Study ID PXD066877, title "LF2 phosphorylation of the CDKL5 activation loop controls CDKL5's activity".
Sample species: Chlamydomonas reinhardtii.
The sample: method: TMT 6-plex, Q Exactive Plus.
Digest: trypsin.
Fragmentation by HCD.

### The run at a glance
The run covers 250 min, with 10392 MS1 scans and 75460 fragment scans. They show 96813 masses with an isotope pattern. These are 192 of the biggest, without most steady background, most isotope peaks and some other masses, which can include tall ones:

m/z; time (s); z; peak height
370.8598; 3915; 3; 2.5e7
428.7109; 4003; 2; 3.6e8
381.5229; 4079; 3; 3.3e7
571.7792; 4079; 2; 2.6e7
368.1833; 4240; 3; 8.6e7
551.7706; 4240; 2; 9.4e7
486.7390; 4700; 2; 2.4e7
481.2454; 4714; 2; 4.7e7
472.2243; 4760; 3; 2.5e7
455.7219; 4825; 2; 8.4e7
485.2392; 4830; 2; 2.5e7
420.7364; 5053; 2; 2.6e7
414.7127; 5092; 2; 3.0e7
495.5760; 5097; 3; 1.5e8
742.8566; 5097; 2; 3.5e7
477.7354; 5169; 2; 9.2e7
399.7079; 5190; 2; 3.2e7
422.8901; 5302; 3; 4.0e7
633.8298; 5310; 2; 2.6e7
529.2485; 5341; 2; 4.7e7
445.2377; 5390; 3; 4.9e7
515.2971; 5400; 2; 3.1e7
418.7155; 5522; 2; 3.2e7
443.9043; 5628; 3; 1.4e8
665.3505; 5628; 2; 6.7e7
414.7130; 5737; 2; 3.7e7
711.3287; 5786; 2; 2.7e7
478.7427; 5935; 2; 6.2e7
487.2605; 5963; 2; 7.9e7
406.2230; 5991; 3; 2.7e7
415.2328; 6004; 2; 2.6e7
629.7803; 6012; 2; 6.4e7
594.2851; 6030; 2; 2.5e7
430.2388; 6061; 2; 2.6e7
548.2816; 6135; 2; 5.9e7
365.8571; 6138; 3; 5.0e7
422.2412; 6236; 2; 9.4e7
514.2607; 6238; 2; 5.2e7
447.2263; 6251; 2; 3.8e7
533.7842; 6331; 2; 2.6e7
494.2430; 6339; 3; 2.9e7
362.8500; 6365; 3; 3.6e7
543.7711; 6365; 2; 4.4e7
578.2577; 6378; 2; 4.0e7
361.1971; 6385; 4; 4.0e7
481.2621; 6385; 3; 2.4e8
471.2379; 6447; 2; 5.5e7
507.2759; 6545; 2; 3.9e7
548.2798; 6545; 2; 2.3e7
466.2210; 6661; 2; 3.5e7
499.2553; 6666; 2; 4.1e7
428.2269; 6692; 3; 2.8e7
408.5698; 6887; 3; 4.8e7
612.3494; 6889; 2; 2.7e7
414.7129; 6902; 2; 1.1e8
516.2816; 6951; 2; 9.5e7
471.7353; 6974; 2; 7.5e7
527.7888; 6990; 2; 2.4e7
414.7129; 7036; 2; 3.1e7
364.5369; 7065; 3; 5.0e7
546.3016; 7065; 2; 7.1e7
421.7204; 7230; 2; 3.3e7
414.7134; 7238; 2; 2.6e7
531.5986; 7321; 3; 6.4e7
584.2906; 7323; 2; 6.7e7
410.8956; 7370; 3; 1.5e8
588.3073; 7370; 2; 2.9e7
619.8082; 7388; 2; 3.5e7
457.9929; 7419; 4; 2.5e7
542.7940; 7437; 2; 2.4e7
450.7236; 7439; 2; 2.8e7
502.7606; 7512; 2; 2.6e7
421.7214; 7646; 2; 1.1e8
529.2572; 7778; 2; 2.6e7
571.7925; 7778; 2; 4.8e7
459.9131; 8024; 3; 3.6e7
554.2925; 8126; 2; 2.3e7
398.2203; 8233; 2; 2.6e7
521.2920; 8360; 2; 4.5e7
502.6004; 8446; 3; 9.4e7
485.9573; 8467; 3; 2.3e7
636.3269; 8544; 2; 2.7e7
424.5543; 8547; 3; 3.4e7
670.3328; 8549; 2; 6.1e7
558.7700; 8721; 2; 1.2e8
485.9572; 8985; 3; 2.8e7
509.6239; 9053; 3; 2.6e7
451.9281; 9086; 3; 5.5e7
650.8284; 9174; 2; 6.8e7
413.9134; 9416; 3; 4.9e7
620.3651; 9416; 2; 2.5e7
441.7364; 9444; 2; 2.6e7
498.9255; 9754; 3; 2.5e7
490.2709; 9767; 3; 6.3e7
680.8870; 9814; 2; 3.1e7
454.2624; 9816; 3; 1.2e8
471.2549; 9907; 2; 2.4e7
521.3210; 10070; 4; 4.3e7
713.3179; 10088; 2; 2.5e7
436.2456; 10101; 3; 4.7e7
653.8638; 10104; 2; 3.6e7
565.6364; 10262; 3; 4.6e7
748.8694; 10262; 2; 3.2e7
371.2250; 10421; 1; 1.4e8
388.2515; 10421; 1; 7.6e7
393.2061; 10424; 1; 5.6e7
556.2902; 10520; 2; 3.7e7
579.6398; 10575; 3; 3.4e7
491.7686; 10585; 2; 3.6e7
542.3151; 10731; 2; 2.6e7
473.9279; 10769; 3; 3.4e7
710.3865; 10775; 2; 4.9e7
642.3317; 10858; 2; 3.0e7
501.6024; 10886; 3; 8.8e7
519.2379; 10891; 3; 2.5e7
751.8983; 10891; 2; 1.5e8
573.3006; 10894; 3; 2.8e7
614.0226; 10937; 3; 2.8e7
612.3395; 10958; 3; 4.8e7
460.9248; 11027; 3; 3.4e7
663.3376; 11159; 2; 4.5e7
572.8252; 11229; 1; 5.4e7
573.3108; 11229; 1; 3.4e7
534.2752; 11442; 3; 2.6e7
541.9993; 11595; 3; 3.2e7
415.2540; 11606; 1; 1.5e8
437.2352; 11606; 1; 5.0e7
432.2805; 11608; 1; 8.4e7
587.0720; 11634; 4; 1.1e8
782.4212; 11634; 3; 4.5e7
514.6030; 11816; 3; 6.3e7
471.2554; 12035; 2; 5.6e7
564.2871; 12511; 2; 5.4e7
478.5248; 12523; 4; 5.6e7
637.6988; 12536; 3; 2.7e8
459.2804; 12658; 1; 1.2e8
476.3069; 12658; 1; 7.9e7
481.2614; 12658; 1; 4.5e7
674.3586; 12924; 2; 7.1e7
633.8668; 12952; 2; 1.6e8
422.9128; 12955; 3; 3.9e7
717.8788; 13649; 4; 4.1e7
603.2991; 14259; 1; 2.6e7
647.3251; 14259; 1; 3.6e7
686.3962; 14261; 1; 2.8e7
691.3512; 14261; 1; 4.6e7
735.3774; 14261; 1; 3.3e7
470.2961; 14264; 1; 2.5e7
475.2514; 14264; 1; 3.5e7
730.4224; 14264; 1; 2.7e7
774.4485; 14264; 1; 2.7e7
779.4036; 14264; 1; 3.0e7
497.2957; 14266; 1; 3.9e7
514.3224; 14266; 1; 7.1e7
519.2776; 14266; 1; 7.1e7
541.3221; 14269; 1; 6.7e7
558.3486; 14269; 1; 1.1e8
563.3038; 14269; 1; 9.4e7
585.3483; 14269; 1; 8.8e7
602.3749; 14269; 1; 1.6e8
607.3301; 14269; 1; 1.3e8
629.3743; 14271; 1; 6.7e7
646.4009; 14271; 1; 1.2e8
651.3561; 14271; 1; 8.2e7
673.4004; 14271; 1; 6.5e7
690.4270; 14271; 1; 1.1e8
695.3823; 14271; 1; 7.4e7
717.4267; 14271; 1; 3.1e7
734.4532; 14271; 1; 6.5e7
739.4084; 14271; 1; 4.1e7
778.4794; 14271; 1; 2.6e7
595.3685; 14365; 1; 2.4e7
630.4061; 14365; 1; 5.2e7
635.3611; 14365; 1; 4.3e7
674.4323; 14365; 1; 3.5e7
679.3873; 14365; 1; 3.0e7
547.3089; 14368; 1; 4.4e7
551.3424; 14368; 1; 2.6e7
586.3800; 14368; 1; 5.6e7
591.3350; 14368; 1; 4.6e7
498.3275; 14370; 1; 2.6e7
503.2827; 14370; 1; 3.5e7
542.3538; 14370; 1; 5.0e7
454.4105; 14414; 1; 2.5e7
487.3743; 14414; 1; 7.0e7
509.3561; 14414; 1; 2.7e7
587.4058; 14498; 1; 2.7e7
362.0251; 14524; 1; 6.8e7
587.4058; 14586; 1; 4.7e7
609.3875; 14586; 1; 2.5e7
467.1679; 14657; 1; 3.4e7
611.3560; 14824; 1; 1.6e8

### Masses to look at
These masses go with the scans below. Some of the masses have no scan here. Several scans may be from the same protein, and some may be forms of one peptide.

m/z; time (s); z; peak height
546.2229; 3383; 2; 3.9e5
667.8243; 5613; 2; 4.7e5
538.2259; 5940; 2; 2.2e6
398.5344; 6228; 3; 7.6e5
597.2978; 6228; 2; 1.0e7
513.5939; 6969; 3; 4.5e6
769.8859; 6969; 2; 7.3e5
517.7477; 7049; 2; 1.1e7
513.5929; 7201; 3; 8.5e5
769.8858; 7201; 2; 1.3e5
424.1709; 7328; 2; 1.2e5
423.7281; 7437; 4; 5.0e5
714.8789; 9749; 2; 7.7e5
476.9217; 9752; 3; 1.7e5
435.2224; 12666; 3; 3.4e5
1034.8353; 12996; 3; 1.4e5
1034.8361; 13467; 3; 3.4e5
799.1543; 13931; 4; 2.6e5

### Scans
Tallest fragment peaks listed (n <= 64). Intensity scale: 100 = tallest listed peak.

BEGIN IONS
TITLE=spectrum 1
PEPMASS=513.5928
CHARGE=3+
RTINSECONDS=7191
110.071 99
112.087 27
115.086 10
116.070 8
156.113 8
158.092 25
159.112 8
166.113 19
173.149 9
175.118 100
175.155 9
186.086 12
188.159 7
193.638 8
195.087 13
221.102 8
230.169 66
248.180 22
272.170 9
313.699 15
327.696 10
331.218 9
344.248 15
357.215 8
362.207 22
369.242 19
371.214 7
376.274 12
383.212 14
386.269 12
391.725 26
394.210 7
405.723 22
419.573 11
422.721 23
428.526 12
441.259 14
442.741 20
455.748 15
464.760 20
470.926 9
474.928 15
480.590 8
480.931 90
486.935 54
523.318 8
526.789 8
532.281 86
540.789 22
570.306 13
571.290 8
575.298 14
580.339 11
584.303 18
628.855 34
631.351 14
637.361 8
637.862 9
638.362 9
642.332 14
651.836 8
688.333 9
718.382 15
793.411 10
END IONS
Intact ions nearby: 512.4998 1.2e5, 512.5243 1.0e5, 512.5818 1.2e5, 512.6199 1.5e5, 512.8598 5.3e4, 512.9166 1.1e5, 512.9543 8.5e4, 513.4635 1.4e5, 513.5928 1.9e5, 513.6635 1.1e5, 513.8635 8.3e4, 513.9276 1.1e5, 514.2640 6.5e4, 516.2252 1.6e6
Peak labels: 175.118 (y1), 532.281 (y6), 631.351 (y7), 718.382 (y8), 386.269 (b1), 193.638 (b1++), 327.696 (b5++), 158.092 (y1-NH3), 523.318 (b3-NH3), 580.339 (b4-NH3), 637.361 (b5-NH3), 362.207 (b6-H3PO4++), 405.723 (b7-H3PO4++), 540.789 (b11-H3PO4++), 584.303 (b12-H3PO4++), 480.931 (prec-H3PO4+++), 112.087 (Imm-R-NH3), 230.169 (whole tag)
Top hit: (tmt)-RPGGGS(ph)SVGGGSVR
How sure: highly likely, 95%

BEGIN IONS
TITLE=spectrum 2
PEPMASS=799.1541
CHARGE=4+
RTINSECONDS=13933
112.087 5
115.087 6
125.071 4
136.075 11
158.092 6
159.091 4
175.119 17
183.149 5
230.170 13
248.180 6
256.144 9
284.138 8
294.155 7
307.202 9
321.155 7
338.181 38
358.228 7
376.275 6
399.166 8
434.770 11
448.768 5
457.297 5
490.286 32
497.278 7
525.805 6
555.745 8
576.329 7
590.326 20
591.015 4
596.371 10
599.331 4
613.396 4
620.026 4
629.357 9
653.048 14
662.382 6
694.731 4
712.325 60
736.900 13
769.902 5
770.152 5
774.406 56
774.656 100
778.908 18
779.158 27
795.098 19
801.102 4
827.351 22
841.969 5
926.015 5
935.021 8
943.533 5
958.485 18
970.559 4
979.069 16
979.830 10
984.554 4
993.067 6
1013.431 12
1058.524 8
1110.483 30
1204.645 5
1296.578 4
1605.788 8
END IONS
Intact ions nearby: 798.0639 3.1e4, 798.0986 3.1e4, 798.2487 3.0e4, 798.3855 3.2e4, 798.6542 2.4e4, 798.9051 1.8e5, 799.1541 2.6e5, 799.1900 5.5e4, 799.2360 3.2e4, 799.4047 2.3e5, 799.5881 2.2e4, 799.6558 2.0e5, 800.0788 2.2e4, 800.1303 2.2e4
Peak labels: 175.119 (y1), 338.181 (y2), 712.325 (y6), 827.351 (y7), 1013.431 (y8), 1110.483 (y9), 555.745 (y9++), 1296.578 (y11), 1605.788 (y14), 958.485 (y17++), 1058.524 (y19++), 358.228 (b1), 457.297 (b2), 613.396 (b3), 307.202 (b3++), 448.768 (b5++), 158.092 (y1-NH3), 321.155 (y2-NH3), 596.371 (b3-NH3), 490.286 (b6-H3PO4++), 525.805 (b7-H3PO4++), 590.326 (b8-H3PO4++), 943.533 (b15-H3PO4++), 993.067 (b16-H3PO4++), 774.406 (prec-H3PO4++++), 256.144 (internal PW-CO), 284.138 (internal PW), 399.166 (internal PWD), 112.087 (Imm-R-NH3), 136.075 (Imm-Y), 159.091 (Imm-W), 230.170 (whole tag), 774.656 (prec-H3PO4++++ isotope)
Top hit: (tmt)-QVRPWT(ph)AEPGRPLVSVPWDGTSEYR selected as M+1
How sure: almost certain, 99%

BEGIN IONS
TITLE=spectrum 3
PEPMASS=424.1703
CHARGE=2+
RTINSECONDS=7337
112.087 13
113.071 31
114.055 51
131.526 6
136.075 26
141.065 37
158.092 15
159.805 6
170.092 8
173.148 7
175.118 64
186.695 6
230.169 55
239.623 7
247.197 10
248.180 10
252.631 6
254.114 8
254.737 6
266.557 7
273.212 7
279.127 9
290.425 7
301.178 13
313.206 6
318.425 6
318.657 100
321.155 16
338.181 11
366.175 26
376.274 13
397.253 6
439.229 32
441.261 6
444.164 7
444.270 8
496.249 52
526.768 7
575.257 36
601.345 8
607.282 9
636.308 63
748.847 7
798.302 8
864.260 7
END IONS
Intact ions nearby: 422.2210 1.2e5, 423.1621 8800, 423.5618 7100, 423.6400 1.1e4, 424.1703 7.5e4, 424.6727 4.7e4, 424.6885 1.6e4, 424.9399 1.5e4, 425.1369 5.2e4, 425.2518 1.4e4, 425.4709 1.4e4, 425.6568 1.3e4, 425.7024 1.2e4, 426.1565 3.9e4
Peak labels: 175.118 (y1), 338.181 (y2), 439.229 (y3), 496.249 (y4), 114.055 (b1), 158.092 (y1-NH3), 321.155 (y2-NH3), 239.623 (y4-H2O++), 636.308 (y6-H3PO4), 318.657 (y6-H3PO4++), 254.114 (b3-H3PO4), 112.087 (Imm-R-NH3), 136.075 (Imm-Y)
Top hit: (ac)-AGT(ph)GTYR
How sure: almost certain, 99%

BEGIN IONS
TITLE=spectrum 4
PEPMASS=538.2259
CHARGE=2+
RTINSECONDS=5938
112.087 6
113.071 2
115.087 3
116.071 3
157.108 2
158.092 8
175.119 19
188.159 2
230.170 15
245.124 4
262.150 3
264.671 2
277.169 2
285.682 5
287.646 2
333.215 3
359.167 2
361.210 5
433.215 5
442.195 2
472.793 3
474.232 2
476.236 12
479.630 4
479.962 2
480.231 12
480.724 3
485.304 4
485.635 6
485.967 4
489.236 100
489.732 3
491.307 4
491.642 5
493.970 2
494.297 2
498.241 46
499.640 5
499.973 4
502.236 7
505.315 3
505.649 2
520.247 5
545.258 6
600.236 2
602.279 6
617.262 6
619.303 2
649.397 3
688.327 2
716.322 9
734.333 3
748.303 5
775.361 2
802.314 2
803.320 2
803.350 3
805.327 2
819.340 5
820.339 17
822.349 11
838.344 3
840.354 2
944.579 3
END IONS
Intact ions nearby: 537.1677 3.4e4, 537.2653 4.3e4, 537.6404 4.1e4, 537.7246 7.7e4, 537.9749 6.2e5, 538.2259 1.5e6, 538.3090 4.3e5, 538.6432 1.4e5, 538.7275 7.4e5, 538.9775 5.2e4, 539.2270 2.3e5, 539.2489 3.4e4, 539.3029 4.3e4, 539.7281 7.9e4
Peak labels: 175.119 (y1), 262.150 (y2), 433.215 (y4), 361.210 (b1), 476.236 (b2), 157.108 (y1-H2O), 158.092 (y1-NH3), 245.124 (y2-NH3), 359.167 (y3-NH3), 502.236 (y5-H3PO4), 617.262 (y6-H3PO4), 545.258 (b3-H3PO4), 602.279 (b4-H3PO4), 716.322 (b5-H3PO4), 803.350 (b6-H3PO4), 333.215 (a1), 489.236 (prec-H3PO4++), 112.087 (Imm-R-NH3), 230.170 (whole tag)
Top hit: (tmt)-MDS(ph)GNSR
How sure: highly likely, 95%

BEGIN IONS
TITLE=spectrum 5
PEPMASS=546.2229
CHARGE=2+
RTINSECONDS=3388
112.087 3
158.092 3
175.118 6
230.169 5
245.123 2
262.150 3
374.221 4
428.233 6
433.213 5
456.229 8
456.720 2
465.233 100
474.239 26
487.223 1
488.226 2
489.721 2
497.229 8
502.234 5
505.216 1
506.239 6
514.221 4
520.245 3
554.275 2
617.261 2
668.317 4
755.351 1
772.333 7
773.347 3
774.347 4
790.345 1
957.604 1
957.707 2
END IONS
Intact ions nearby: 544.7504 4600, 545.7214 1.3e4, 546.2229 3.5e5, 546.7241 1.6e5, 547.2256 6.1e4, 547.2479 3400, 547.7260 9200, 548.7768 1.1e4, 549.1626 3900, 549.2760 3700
Compared with scan 4, this peptide measures about 15.99 Da heavier. Shared peaks include scan 4's y1, y2 and y4.
Peak labels: 175.118 (y1), 262.150 (y2), 433.213 (y4), 158.092 (y1-NH3), 245.123 (y2-NH3), 502.234 (y5-H3PO4), 617.261 (y6-H3PO4), 428.233 (b2-CH4SO), 497.229 (prec-H3PO4++), 514.221 (prec-CH4SO++), 112.087 (Imm-R-NH3), 230.169 (whole tag)
Top hit: (tmt)-M(ox)DS(ph)GNSR
How sure: highly likely, 90%

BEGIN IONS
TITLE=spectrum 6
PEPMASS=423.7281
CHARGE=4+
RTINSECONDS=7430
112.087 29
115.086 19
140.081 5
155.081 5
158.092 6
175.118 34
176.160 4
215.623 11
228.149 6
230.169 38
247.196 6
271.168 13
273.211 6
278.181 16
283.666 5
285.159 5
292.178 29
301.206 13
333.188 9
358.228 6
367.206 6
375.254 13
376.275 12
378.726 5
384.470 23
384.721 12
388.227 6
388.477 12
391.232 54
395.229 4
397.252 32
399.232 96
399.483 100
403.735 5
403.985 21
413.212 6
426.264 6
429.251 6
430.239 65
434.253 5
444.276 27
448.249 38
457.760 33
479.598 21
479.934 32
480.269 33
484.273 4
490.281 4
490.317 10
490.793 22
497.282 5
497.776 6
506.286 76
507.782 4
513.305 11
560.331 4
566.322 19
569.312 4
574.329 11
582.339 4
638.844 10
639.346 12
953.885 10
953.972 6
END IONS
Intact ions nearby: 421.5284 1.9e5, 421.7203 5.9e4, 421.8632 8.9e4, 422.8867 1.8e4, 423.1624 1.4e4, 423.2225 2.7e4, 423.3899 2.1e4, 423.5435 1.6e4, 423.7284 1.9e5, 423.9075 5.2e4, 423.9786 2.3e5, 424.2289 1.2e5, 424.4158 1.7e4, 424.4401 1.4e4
Peak labels: 175.118 (y1), 333.188 (y3), 430.239 (y4), 215.623 (y4++), 378.726 (y7++), 429.251 (y8++), 457.760 (y9++), 506.286 (y10++), 301.206 (b1), 358.228 (b2), 158.092 (y1-NH3), 413.212 (y4-NH3), 569.312 (y5-NH3), 285.159 (y5-NH3++), 497.282 (y10-H2O++), 497.776 (y10-NH3++), 292.178 (b4-H3PO4++), 448.249 (b8-H3PO4++), 273.211 (a1), 399.232 (prec-H3PO4++++), 112.087 (Imm-R-NH3), 230.169 (whole tag), 399.483 (prec-H3PO4++++ isotope)
Top hit: (tmt)-AGS(ph)RPGTGLRPTGR
How sure: almost certain, 99%

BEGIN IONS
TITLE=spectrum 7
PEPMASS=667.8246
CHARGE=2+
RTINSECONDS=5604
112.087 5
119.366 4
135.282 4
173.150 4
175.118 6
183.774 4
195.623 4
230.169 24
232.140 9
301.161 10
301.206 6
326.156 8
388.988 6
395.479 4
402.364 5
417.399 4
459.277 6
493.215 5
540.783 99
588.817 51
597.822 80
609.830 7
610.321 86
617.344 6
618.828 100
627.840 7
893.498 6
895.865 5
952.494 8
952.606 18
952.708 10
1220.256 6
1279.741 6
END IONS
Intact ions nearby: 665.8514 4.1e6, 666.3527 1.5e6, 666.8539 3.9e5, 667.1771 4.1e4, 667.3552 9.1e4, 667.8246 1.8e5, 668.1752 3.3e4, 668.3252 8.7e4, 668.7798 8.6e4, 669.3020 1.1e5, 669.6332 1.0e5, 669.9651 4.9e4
Peak labels: 175.118 (y1), 232.140 (y2), 301.206 (b1), 459.277 (b3), 617.344 (b5), 301.161 (y3-H3PO4), 618.828 (prec-H3PO4++), 112.087 (Imm-R-NH3), 230.169 (whole tag)
Top hit: (tmt)-AGTGTYRS(ph)GR
How sure: highly likely, 95%
Not ruled out: (tmt)-AGTGTY(ph)RSGR (less likely, 5%)
Positional isomers that this scan does not fully resolve.

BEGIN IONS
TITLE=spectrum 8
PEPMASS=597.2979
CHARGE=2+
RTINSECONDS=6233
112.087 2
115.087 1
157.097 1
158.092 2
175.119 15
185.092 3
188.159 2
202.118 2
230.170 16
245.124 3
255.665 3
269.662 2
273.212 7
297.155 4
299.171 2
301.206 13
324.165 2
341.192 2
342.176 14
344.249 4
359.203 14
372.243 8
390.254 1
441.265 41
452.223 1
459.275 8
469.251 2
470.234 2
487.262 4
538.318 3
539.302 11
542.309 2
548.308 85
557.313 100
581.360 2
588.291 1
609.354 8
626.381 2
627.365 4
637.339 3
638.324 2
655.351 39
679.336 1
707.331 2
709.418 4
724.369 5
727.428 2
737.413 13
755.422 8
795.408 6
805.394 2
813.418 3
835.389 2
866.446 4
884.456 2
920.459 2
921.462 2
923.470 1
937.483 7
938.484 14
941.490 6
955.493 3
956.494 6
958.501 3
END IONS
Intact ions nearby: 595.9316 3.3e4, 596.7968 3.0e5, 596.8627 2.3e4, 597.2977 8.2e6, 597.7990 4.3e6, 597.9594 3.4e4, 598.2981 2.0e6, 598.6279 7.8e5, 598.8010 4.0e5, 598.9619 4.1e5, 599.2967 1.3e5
Peak labels: 175.119 (y1), 359.203 (y3), 487.262 (y4), 655.351 (y6), 301.206 (b1), 372.243 (b2), 707.331 (b5), 835.389 (b6), 158.092 (y1-NH3), 245.124 (y2-NH3), 341.192 (y3-H2O), 342.176 (y3-NH3), 469.251 (y4-H2O), 470.234 (y4-NH3), 637.339 (y6-H2O), 638.324 (y6-NH3), 724.369 (y7-H3PO4), 795.408 (y8-H3PO4), 441.265 (b3-H3PO4), 538.318 (b4-H3PO4), 609.354 (b5-H3PO4), 737.413 (b6-H3PO4), 273.212 (a1), 344.249 (a2), 679.336 (a5), 548.308 (prec-H3PO4++), 588.291 (prec-H2O++), 157.097 (internal PS-CO), 185.092 (internal PS), 297.155 (internal PAQ), 112.087 (Imm-R-NH3), 230.170 (whole tag)
Top hit: (tmt)-AAS(ph)PAQPSR
How sure: almost certain, 99%

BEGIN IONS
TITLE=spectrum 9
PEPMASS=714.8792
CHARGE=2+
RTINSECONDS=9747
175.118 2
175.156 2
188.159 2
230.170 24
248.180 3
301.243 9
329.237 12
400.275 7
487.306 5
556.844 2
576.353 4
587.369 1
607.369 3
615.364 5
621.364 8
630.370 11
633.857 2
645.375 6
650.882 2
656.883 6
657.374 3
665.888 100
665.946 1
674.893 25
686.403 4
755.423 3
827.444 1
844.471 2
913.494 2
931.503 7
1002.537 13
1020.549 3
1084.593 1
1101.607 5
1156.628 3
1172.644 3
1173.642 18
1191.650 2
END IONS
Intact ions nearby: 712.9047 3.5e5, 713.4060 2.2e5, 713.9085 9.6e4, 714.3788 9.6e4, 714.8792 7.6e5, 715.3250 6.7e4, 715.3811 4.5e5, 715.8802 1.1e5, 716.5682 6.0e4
Peak labels: 576.353 (y3), 329.237 (b1), 400.275 (b2), 487.306 (b3), 615.364 (b4), 686.403 (b5), 645.375 (y4-H3PO4), 844.471 (y6-H3PO4), 931.503 (y7-H3PO4), 1002.537 (y8-H3PO4), 755.423 (b6-H3PO4), 556.844 (b7-H3PO4++), 621.364 (b8-H3PO4++), 301.243 (a1), 587.369 (a4), 665.888 (prec-H3PO4++), 230.170 (whole tag)
Top hit: (tmt)-VASQAS(ph)K(tmt)EA
How sure: almost certain, 99%

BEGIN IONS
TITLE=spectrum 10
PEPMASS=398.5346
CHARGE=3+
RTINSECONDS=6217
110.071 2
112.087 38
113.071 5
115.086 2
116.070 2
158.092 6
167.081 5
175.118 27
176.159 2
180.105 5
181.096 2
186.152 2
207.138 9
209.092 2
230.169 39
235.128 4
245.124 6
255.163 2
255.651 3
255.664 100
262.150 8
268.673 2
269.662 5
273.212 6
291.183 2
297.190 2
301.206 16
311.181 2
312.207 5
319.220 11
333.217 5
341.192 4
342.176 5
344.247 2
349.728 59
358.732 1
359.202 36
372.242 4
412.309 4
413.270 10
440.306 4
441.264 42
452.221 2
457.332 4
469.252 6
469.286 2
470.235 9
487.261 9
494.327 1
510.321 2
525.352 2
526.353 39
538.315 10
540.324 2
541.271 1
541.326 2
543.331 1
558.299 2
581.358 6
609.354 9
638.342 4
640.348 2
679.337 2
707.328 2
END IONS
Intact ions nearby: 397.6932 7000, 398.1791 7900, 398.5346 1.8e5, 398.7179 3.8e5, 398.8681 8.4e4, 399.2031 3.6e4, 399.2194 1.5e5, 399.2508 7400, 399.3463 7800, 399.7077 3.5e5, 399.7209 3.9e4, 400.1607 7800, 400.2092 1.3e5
Same neutral mass as scan 8, in a different charge state and at about the same time. Shared peaks include scan 8's b1, b2, b5, y1, y3 and y4.
Peak labels: 175.118 (y1), 262.150 (y2), 359.202 (y3), 180.105 (y3++), 487.261 (y4), 558.299 (y5), 301.206 (b1), 372.242 (b2), 707.328 (b5), 158.092 (y1-NH3), 245.124 (y2-NH3), 341.192 (y3-H2O), 342.176 (y3-NH3), 469.252 (y4-H2O), 470.235 (y4-NH3), 235.128 (y4-H2O++), 541.271 (y5-NH3), 441.264 (b3-H3PO4), 538.315 (b4-H3PO4), 609.354 (b5-H3PO4), 273.212 (a1), 344.247 (a2), 679.337 (a5), 112.087 (Imm-R-NH3), 230.169 (whole tag)
Top hit: (tmt)-AAS(ph)PAQPSR
How sure: almost certain, 99%

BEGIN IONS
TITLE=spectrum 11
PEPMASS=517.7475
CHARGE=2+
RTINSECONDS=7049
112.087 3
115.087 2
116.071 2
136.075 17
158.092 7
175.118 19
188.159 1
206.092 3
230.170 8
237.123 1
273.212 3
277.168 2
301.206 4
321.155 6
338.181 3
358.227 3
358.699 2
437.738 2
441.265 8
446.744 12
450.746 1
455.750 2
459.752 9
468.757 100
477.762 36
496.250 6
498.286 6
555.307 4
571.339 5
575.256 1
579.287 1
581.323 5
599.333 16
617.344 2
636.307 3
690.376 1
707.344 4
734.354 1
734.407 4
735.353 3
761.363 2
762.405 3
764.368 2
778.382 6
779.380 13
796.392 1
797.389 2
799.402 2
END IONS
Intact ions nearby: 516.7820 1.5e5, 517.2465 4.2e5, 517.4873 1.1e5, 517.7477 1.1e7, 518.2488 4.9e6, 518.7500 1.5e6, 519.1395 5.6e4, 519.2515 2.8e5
Relative to scan 3, this peptide measures about 187.15 Da heavier. Recurring here: scan 3's y1, y2 and y4. Moved by the same mass: that scan's b1 to 301.206.
Peak labels: 175.118 (y1), 338.181 (y2), 496.250 (y4), 301.206 (b1), 358.227 (b2), 158.092 (y1-NH3), 321.155 (y2-NH3), 579.287 (y5-H3PO4), 636.307 (y6-H3PO4), 441.265 (b3-H3PO4), 498.286 (b4-H3PO4), 599.333 (b5-H3PO4), 273.212 (a1), 468.757 (prec-H3PO4++), 112.087 (Imm-R-NH3), 136.075 (Imm-Y), 230.170 (whole tag)
Top hit: (tmt)-AGT(ph)GTYR
How sure: almost certain, 99%

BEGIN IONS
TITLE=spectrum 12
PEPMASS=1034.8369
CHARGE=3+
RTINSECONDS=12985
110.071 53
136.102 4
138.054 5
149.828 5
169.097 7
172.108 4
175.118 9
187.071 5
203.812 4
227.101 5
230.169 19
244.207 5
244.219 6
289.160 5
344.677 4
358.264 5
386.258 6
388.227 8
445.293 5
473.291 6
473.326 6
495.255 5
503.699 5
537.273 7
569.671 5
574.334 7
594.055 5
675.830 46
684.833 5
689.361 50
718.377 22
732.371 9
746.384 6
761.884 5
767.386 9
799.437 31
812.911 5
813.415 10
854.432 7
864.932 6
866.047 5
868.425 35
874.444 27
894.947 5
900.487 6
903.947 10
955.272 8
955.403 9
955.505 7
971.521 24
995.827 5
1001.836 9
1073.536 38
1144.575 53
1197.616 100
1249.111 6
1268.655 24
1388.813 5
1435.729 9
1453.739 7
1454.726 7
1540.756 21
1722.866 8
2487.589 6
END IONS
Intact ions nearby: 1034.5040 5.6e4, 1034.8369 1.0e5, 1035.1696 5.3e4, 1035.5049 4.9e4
Peak labels: 175.118 (y1), 289.160 (y3), 388.227 (y4), 799.437 (y9), 900.487 (y10), 971.521 (y11), 1197.616 (y13), 1268.655 (y14), 1453.739 (y16), 1540.756 (y17), 386.258 (b2), 473.291 (b3), 574.334 (b4), 689.361 (b5), 746.384 (b6), 874.444 (b7), 1073.536 (b9), 1144.575 (b10), 1435.729 (y16-H2O), 761.884 (y17-H2O++), 1722.866 (y19-H3PO4), 675.830 (b12-H3PO4++), 732.371 (b13-H3PO4++), 868.425 (b16-H3PO4++), 903.947 (b17-H3PO4++), 358.264 (a2), 445.293 (a3), 1001.836 (prec-H3PO4+++), 169.097 (internal AP), 227.101 (internal PE), 110.071 (Imm-H), 230.169 (whole tag)
Top hit: (tmt)-GVSTDGQQAAHS(ph)LSGQAPEATPAAATVGGR selected as M+1
How sure: almost certain, 98%

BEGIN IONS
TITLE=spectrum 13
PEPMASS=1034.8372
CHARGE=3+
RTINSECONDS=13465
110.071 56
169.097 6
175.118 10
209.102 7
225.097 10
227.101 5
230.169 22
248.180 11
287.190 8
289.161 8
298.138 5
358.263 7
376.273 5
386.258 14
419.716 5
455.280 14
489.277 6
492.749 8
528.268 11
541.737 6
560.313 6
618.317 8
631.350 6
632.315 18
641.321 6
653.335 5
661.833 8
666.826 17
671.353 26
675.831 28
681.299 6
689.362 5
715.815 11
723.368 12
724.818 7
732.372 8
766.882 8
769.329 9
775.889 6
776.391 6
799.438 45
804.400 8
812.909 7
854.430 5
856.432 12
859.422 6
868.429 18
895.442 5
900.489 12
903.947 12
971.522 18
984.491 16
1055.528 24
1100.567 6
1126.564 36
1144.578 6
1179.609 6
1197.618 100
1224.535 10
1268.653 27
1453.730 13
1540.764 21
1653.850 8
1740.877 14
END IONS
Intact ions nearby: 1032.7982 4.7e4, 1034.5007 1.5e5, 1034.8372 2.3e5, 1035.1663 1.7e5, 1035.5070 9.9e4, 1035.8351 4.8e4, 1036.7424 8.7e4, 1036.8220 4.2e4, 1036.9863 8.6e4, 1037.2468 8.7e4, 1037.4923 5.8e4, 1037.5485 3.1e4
Peak labels: 175.118 (y1), 289.161 (y3), 489.277 (y5), 560.313 (y6), 631.350 (y7), 799.438 (y9), 900.489 (y10), 971.522 (y11), 1100.567 (y12), 1197.618 (y13), 1268.653 (y14), 1453.730 (y16), 1540.764 (y17), 1653.850 (y18), 1740.877 (y19), 287.190 (b1), 386.258 (b2), 769.329 (b5), 1224.535 (b10), 681.299 (b11++), 724.818 (b12++), 1179.609 (y13-H2O), 455.280 (b3-H3PO4), 671.353 (b5-H3PO4), 856.432 (b7-H3PO4), 984.491 (b8-H3PO4), 1055.528 (b9-H3PO4), 1126.564 (b10-H3PO4), 632.315 (b11-H3PO4++), 675.831 (b12-H3PO4++), 715.815 (b12-H2O++), 732.372 (b13-H3PO4++), 775.889 (b14-H3PO4++), 804.400 (b15-H3PO4++), 868.429 (b16-H3PO4++), 903.947 (b17-H3PO4++), 358.263 (a2), 169.097 (internal AP), 209.102 (internal AH), 225.097 (internal HS), 227.101 (internal PE), 298.138 (internal APE), 110.071 (Imm-H), 230.169 (whole tag), 776.391 (b14-H3PO4++ isotope)
Top hit: (tmt)-GVS(ph)TDGQQAAHSLSGQAPEATPAAATVGGR selected as M+1
How sure: highly likely, 90%
Not ruled out: (tmt)-GVST(ph)DGQQAAHSLSGQAPEATPAAATVGGR selected as M+1 (less likely, 5%)
Positional isomers that this scan does not fully resolve.

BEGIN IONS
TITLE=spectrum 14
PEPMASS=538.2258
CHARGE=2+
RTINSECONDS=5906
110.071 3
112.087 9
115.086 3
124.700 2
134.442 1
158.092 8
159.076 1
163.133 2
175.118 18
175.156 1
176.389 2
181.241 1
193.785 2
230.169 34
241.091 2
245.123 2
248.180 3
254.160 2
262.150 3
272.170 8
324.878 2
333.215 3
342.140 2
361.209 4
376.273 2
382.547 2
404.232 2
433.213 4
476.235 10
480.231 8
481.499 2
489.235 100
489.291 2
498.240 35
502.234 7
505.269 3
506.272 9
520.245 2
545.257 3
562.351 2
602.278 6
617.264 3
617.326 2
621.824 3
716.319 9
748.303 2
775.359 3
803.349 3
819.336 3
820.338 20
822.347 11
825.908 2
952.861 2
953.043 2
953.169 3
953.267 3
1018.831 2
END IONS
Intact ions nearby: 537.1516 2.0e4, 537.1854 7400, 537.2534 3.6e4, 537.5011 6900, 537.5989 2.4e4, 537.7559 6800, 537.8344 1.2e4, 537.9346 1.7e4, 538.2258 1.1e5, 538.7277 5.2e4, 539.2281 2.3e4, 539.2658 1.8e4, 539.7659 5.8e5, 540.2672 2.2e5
Same precursor as scan 4. Recurring here: scan 4's b1, b2, y1, y2 and y4.
Peak labels: 175.118 (y1), 262.150 (y2), 433.213 (y4), 361.209 (b1), 476.235 (b2), 158.092 (y1-NH3), 245.123 (y2-NH3), 502.234 (y5-H3PO4), 617.264 (y6-H3PO4), 545.257 (b3-H3PO4), 602.278 (b4-H3PO4), 716.319 (b5-H3PO4), 803.349 (b6-H3PO4), 333.215 (a1), 489.235 (prec-H3PO4++), 112.087 (Imm-R-NH3), 230.169 (whole tag)
Top hit: (tmt)-MDS(ph)GNSR
How sure: almost certain, 99%

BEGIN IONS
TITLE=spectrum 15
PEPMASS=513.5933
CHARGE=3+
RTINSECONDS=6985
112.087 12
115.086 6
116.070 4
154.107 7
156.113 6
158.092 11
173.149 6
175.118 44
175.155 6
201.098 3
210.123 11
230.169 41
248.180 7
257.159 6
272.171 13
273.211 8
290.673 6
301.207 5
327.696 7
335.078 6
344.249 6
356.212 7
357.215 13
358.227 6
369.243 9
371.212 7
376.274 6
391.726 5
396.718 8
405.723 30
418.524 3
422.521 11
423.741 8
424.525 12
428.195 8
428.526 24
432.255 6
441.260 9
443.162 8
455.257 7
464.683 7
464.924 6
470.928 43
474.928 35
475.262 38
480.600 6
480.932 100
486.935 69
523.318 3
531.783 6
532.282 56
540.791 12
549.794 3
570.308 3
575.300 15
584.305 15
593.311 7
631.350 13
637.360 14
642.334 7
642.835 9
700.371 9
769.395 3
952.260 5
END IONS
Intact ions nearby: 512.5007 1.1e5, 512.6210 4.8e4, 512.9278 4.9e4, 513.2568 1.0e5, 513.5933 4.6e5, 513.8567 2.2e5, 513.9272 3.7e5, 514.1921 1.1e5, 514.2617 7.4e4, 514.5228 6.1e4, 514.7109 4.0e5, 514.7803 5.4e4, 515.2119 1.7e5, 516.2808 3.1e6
Same precursor as scan 1, but 3 min earlier. A modification may sit on another residue here, which would move the fragments between the two sites. Recurring here: that scan's b5++, y1, y6 and y7.
Peak labels: 175.118 (y1), 475.262 (y5), 532.282 (y6), 631.350 (y7), 327.696 (b5++), 371.212 (b6++), 158.092 (y1-NH3), 257.159 (y2-NH3), 700.371 (y8-H3PO4), 523.318 (b3-NH3), 290.673 (b4-NH3++), 637.360 (b5-NH3), 405.723 (b7-H3PO4++), 455.257 (b8-H3PO4++), 540.791 (b11-H3PO4++), 584.305 (b12-H3PO4++), 480.932 (prec-H3PO4+++), 112.087 (Imm-R-NH3), 230.169 (whole tag)
Top hit: (tmt)-RPGGGSS(ph)VGGGSVR
How sure: highly likely, 95%

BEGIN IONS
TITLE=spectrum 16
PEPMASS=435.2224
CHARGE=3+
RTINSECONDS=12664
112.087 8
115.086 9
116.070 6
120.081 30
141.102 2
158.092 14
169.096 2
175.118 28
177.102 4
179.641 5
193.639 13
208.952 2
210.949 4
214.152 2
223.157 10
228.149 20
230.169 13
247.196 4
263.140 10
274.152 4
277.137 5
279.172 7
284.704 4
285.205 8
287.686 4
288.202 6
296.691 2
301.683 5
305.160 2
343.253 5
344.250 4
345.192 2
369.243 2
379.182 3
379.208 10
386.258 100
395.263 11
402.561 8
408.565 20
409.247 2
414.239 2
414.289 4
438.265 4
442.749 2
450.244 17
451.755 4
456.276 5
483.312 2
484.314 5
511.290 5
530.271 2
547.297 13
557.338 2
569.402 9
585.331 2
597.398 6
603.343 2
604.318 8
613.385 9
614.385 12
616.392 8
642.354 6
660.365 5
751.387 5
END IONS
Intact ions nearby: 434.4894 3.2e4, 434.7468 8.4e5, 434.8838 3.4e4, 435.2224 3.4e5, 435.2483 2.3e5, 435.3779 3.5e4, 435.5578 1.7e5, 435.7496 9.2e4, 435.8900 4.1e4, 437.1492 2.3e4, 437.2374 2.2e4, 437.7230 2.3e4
Peak labels: 175.118 (y1), 379.208 (y3), 450.244 (y4), 547.297 (y5), 274.152 (y5++), 604.318 (y6), 751.387 (y7), 193.639 (b1++), 277.137 (b2++), 379.182 (b4++), 158.092 (y1-NH3), 305.160 (y2-NH3), 530.271 (y5-NH3), 228.149 (b2-H3PO4++), 301.683 (b3-H3PO4++), 414.239 (b6-H3PO4++), 442.749 (b7-H3PO4++), 402.561 (prec-H3PO4+++), 112.087 (Imm-R-NH3), 120.081 (Imm-F), 230.169 (whole tag)
Top hit: (tmt)-RS(ph)FGPAGFR
How sure: almost certain, 99%

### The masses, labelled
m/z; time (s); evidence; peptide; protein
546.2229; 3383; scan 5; (tmt)-M(ox)DS(ph)GNSR; EF-hand domain-containing protein (A0A2K3CSY2)
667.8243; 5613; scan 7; (tmt)-AGTGTYRS(ph)GR (site uncertain); Uncharacterized protein (A8J6L0)
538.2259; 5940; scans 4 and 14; (tmt)-MDS(ph)GNSR; EF-hand domain-containing protein (A0A2K3CSY2)
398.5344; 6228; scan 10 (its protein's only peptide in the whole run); (tmt)-AAS(ph)PAQPSR; EF-hand domain-containing protein (A0A2K3DIL5) (rests on one peptide)
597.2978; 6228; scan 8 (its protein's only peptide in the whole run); (tmt)-AAS(ph)PAQPSR; EF-hand domain-containing protein (A0A2K3DIL5) (rests on one peptide)
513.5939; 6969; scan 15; (tmt)-RPGGGSS(ph)VGGGSVR; EF-hand domain-containing protein (A0A2K3CSY2)
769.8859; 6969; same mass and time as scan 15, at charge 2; (tmt)-RPGGGSS(ph)VGGGSVR; EF-hand domain-containing protein (A0A2K3CSY2)
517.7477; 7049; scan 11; (tmt)-AGT(ph)GTYR; Uncharacterized protein (A8J6L0)
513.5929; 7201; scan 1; (tmt)-RPGGGS(ph)SVGGGSVR; EF-hand domain-containing protein (A0A2K3CSY2)
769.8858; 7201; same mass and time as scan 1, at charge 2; (tmt)-RPGGGS(ph)SVGGGSVR; EF-hand domain-containing protein (A0A2K3CSY2)
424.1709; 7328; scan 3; (ac)-AGT(ph)GTYR; Uncharacterized protein (A8J6L0)
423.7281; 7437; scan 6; (tmt)-AGS(ph)RPGTGLRPTGR; Uncharacterized protein (A8J6L0)
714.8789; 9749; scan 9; (tmt)-VASQAS(ph)K(tmt)EA; 40S ribosomal protein S6 (A8J1G8)
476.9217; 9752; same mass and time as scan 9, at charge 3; (tmt)-VASQAS(ph)K(tmt)EA; 40S ribosomal protein S6 (A8J1G8)
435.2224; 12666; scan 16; (tmt)-RS(ph)FGPAGFR; EF-hand domain-containing protein (A0A2K3CSY2)
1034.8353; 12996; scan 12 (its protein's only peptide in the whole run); (tmt)-GVSTDGQQAAHS(ph)LSGQAPEATPAAATVGGR selected as M+1; EF-hand domain-containing protein (A0A2K3DIL5) (rests on one peptide)
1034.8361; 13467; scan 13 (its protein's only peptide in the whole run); (tmt)-GVS(ph)TDGQQAAHSLSGQAPEATPAAATVGGR selected as M+1 (site uncertain); EF-hand domain-containing protein (A0A2K3DIL5) (rests on one peptide)
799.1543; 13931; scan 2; (tmt)-QVRPWT(ph)AEPGRPLVSVPWDGTSEYR selected as M+1; Uncharacterized protein (A8J6L0)

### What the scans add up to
- Scans 1, 4, 5, 14, 15 and 16: 3 peptides of EF-hand domain-containing protein (CHLRE_16g652400v5, A0A2K3CSY2). These scans cover residues 2743-2756 and 2842-2857 of its 2863 residues.
- Scans 2, 3, 6, 7 and 11: 4 peptides of Uncharacterized protein (CHLRE_17g724400v5, A8J6L0). These scans cover residues 2-11, 169-193 and 269-282 of its 286 residues.
- Scans 8, 10, 12 and 13: 2 peptides of EF-hand domain-containing protein (CHLRE_07g314800v5, A0A2K3DIL5). These scans cover residues 441-470 and 2123-2131 of its 2147 residues.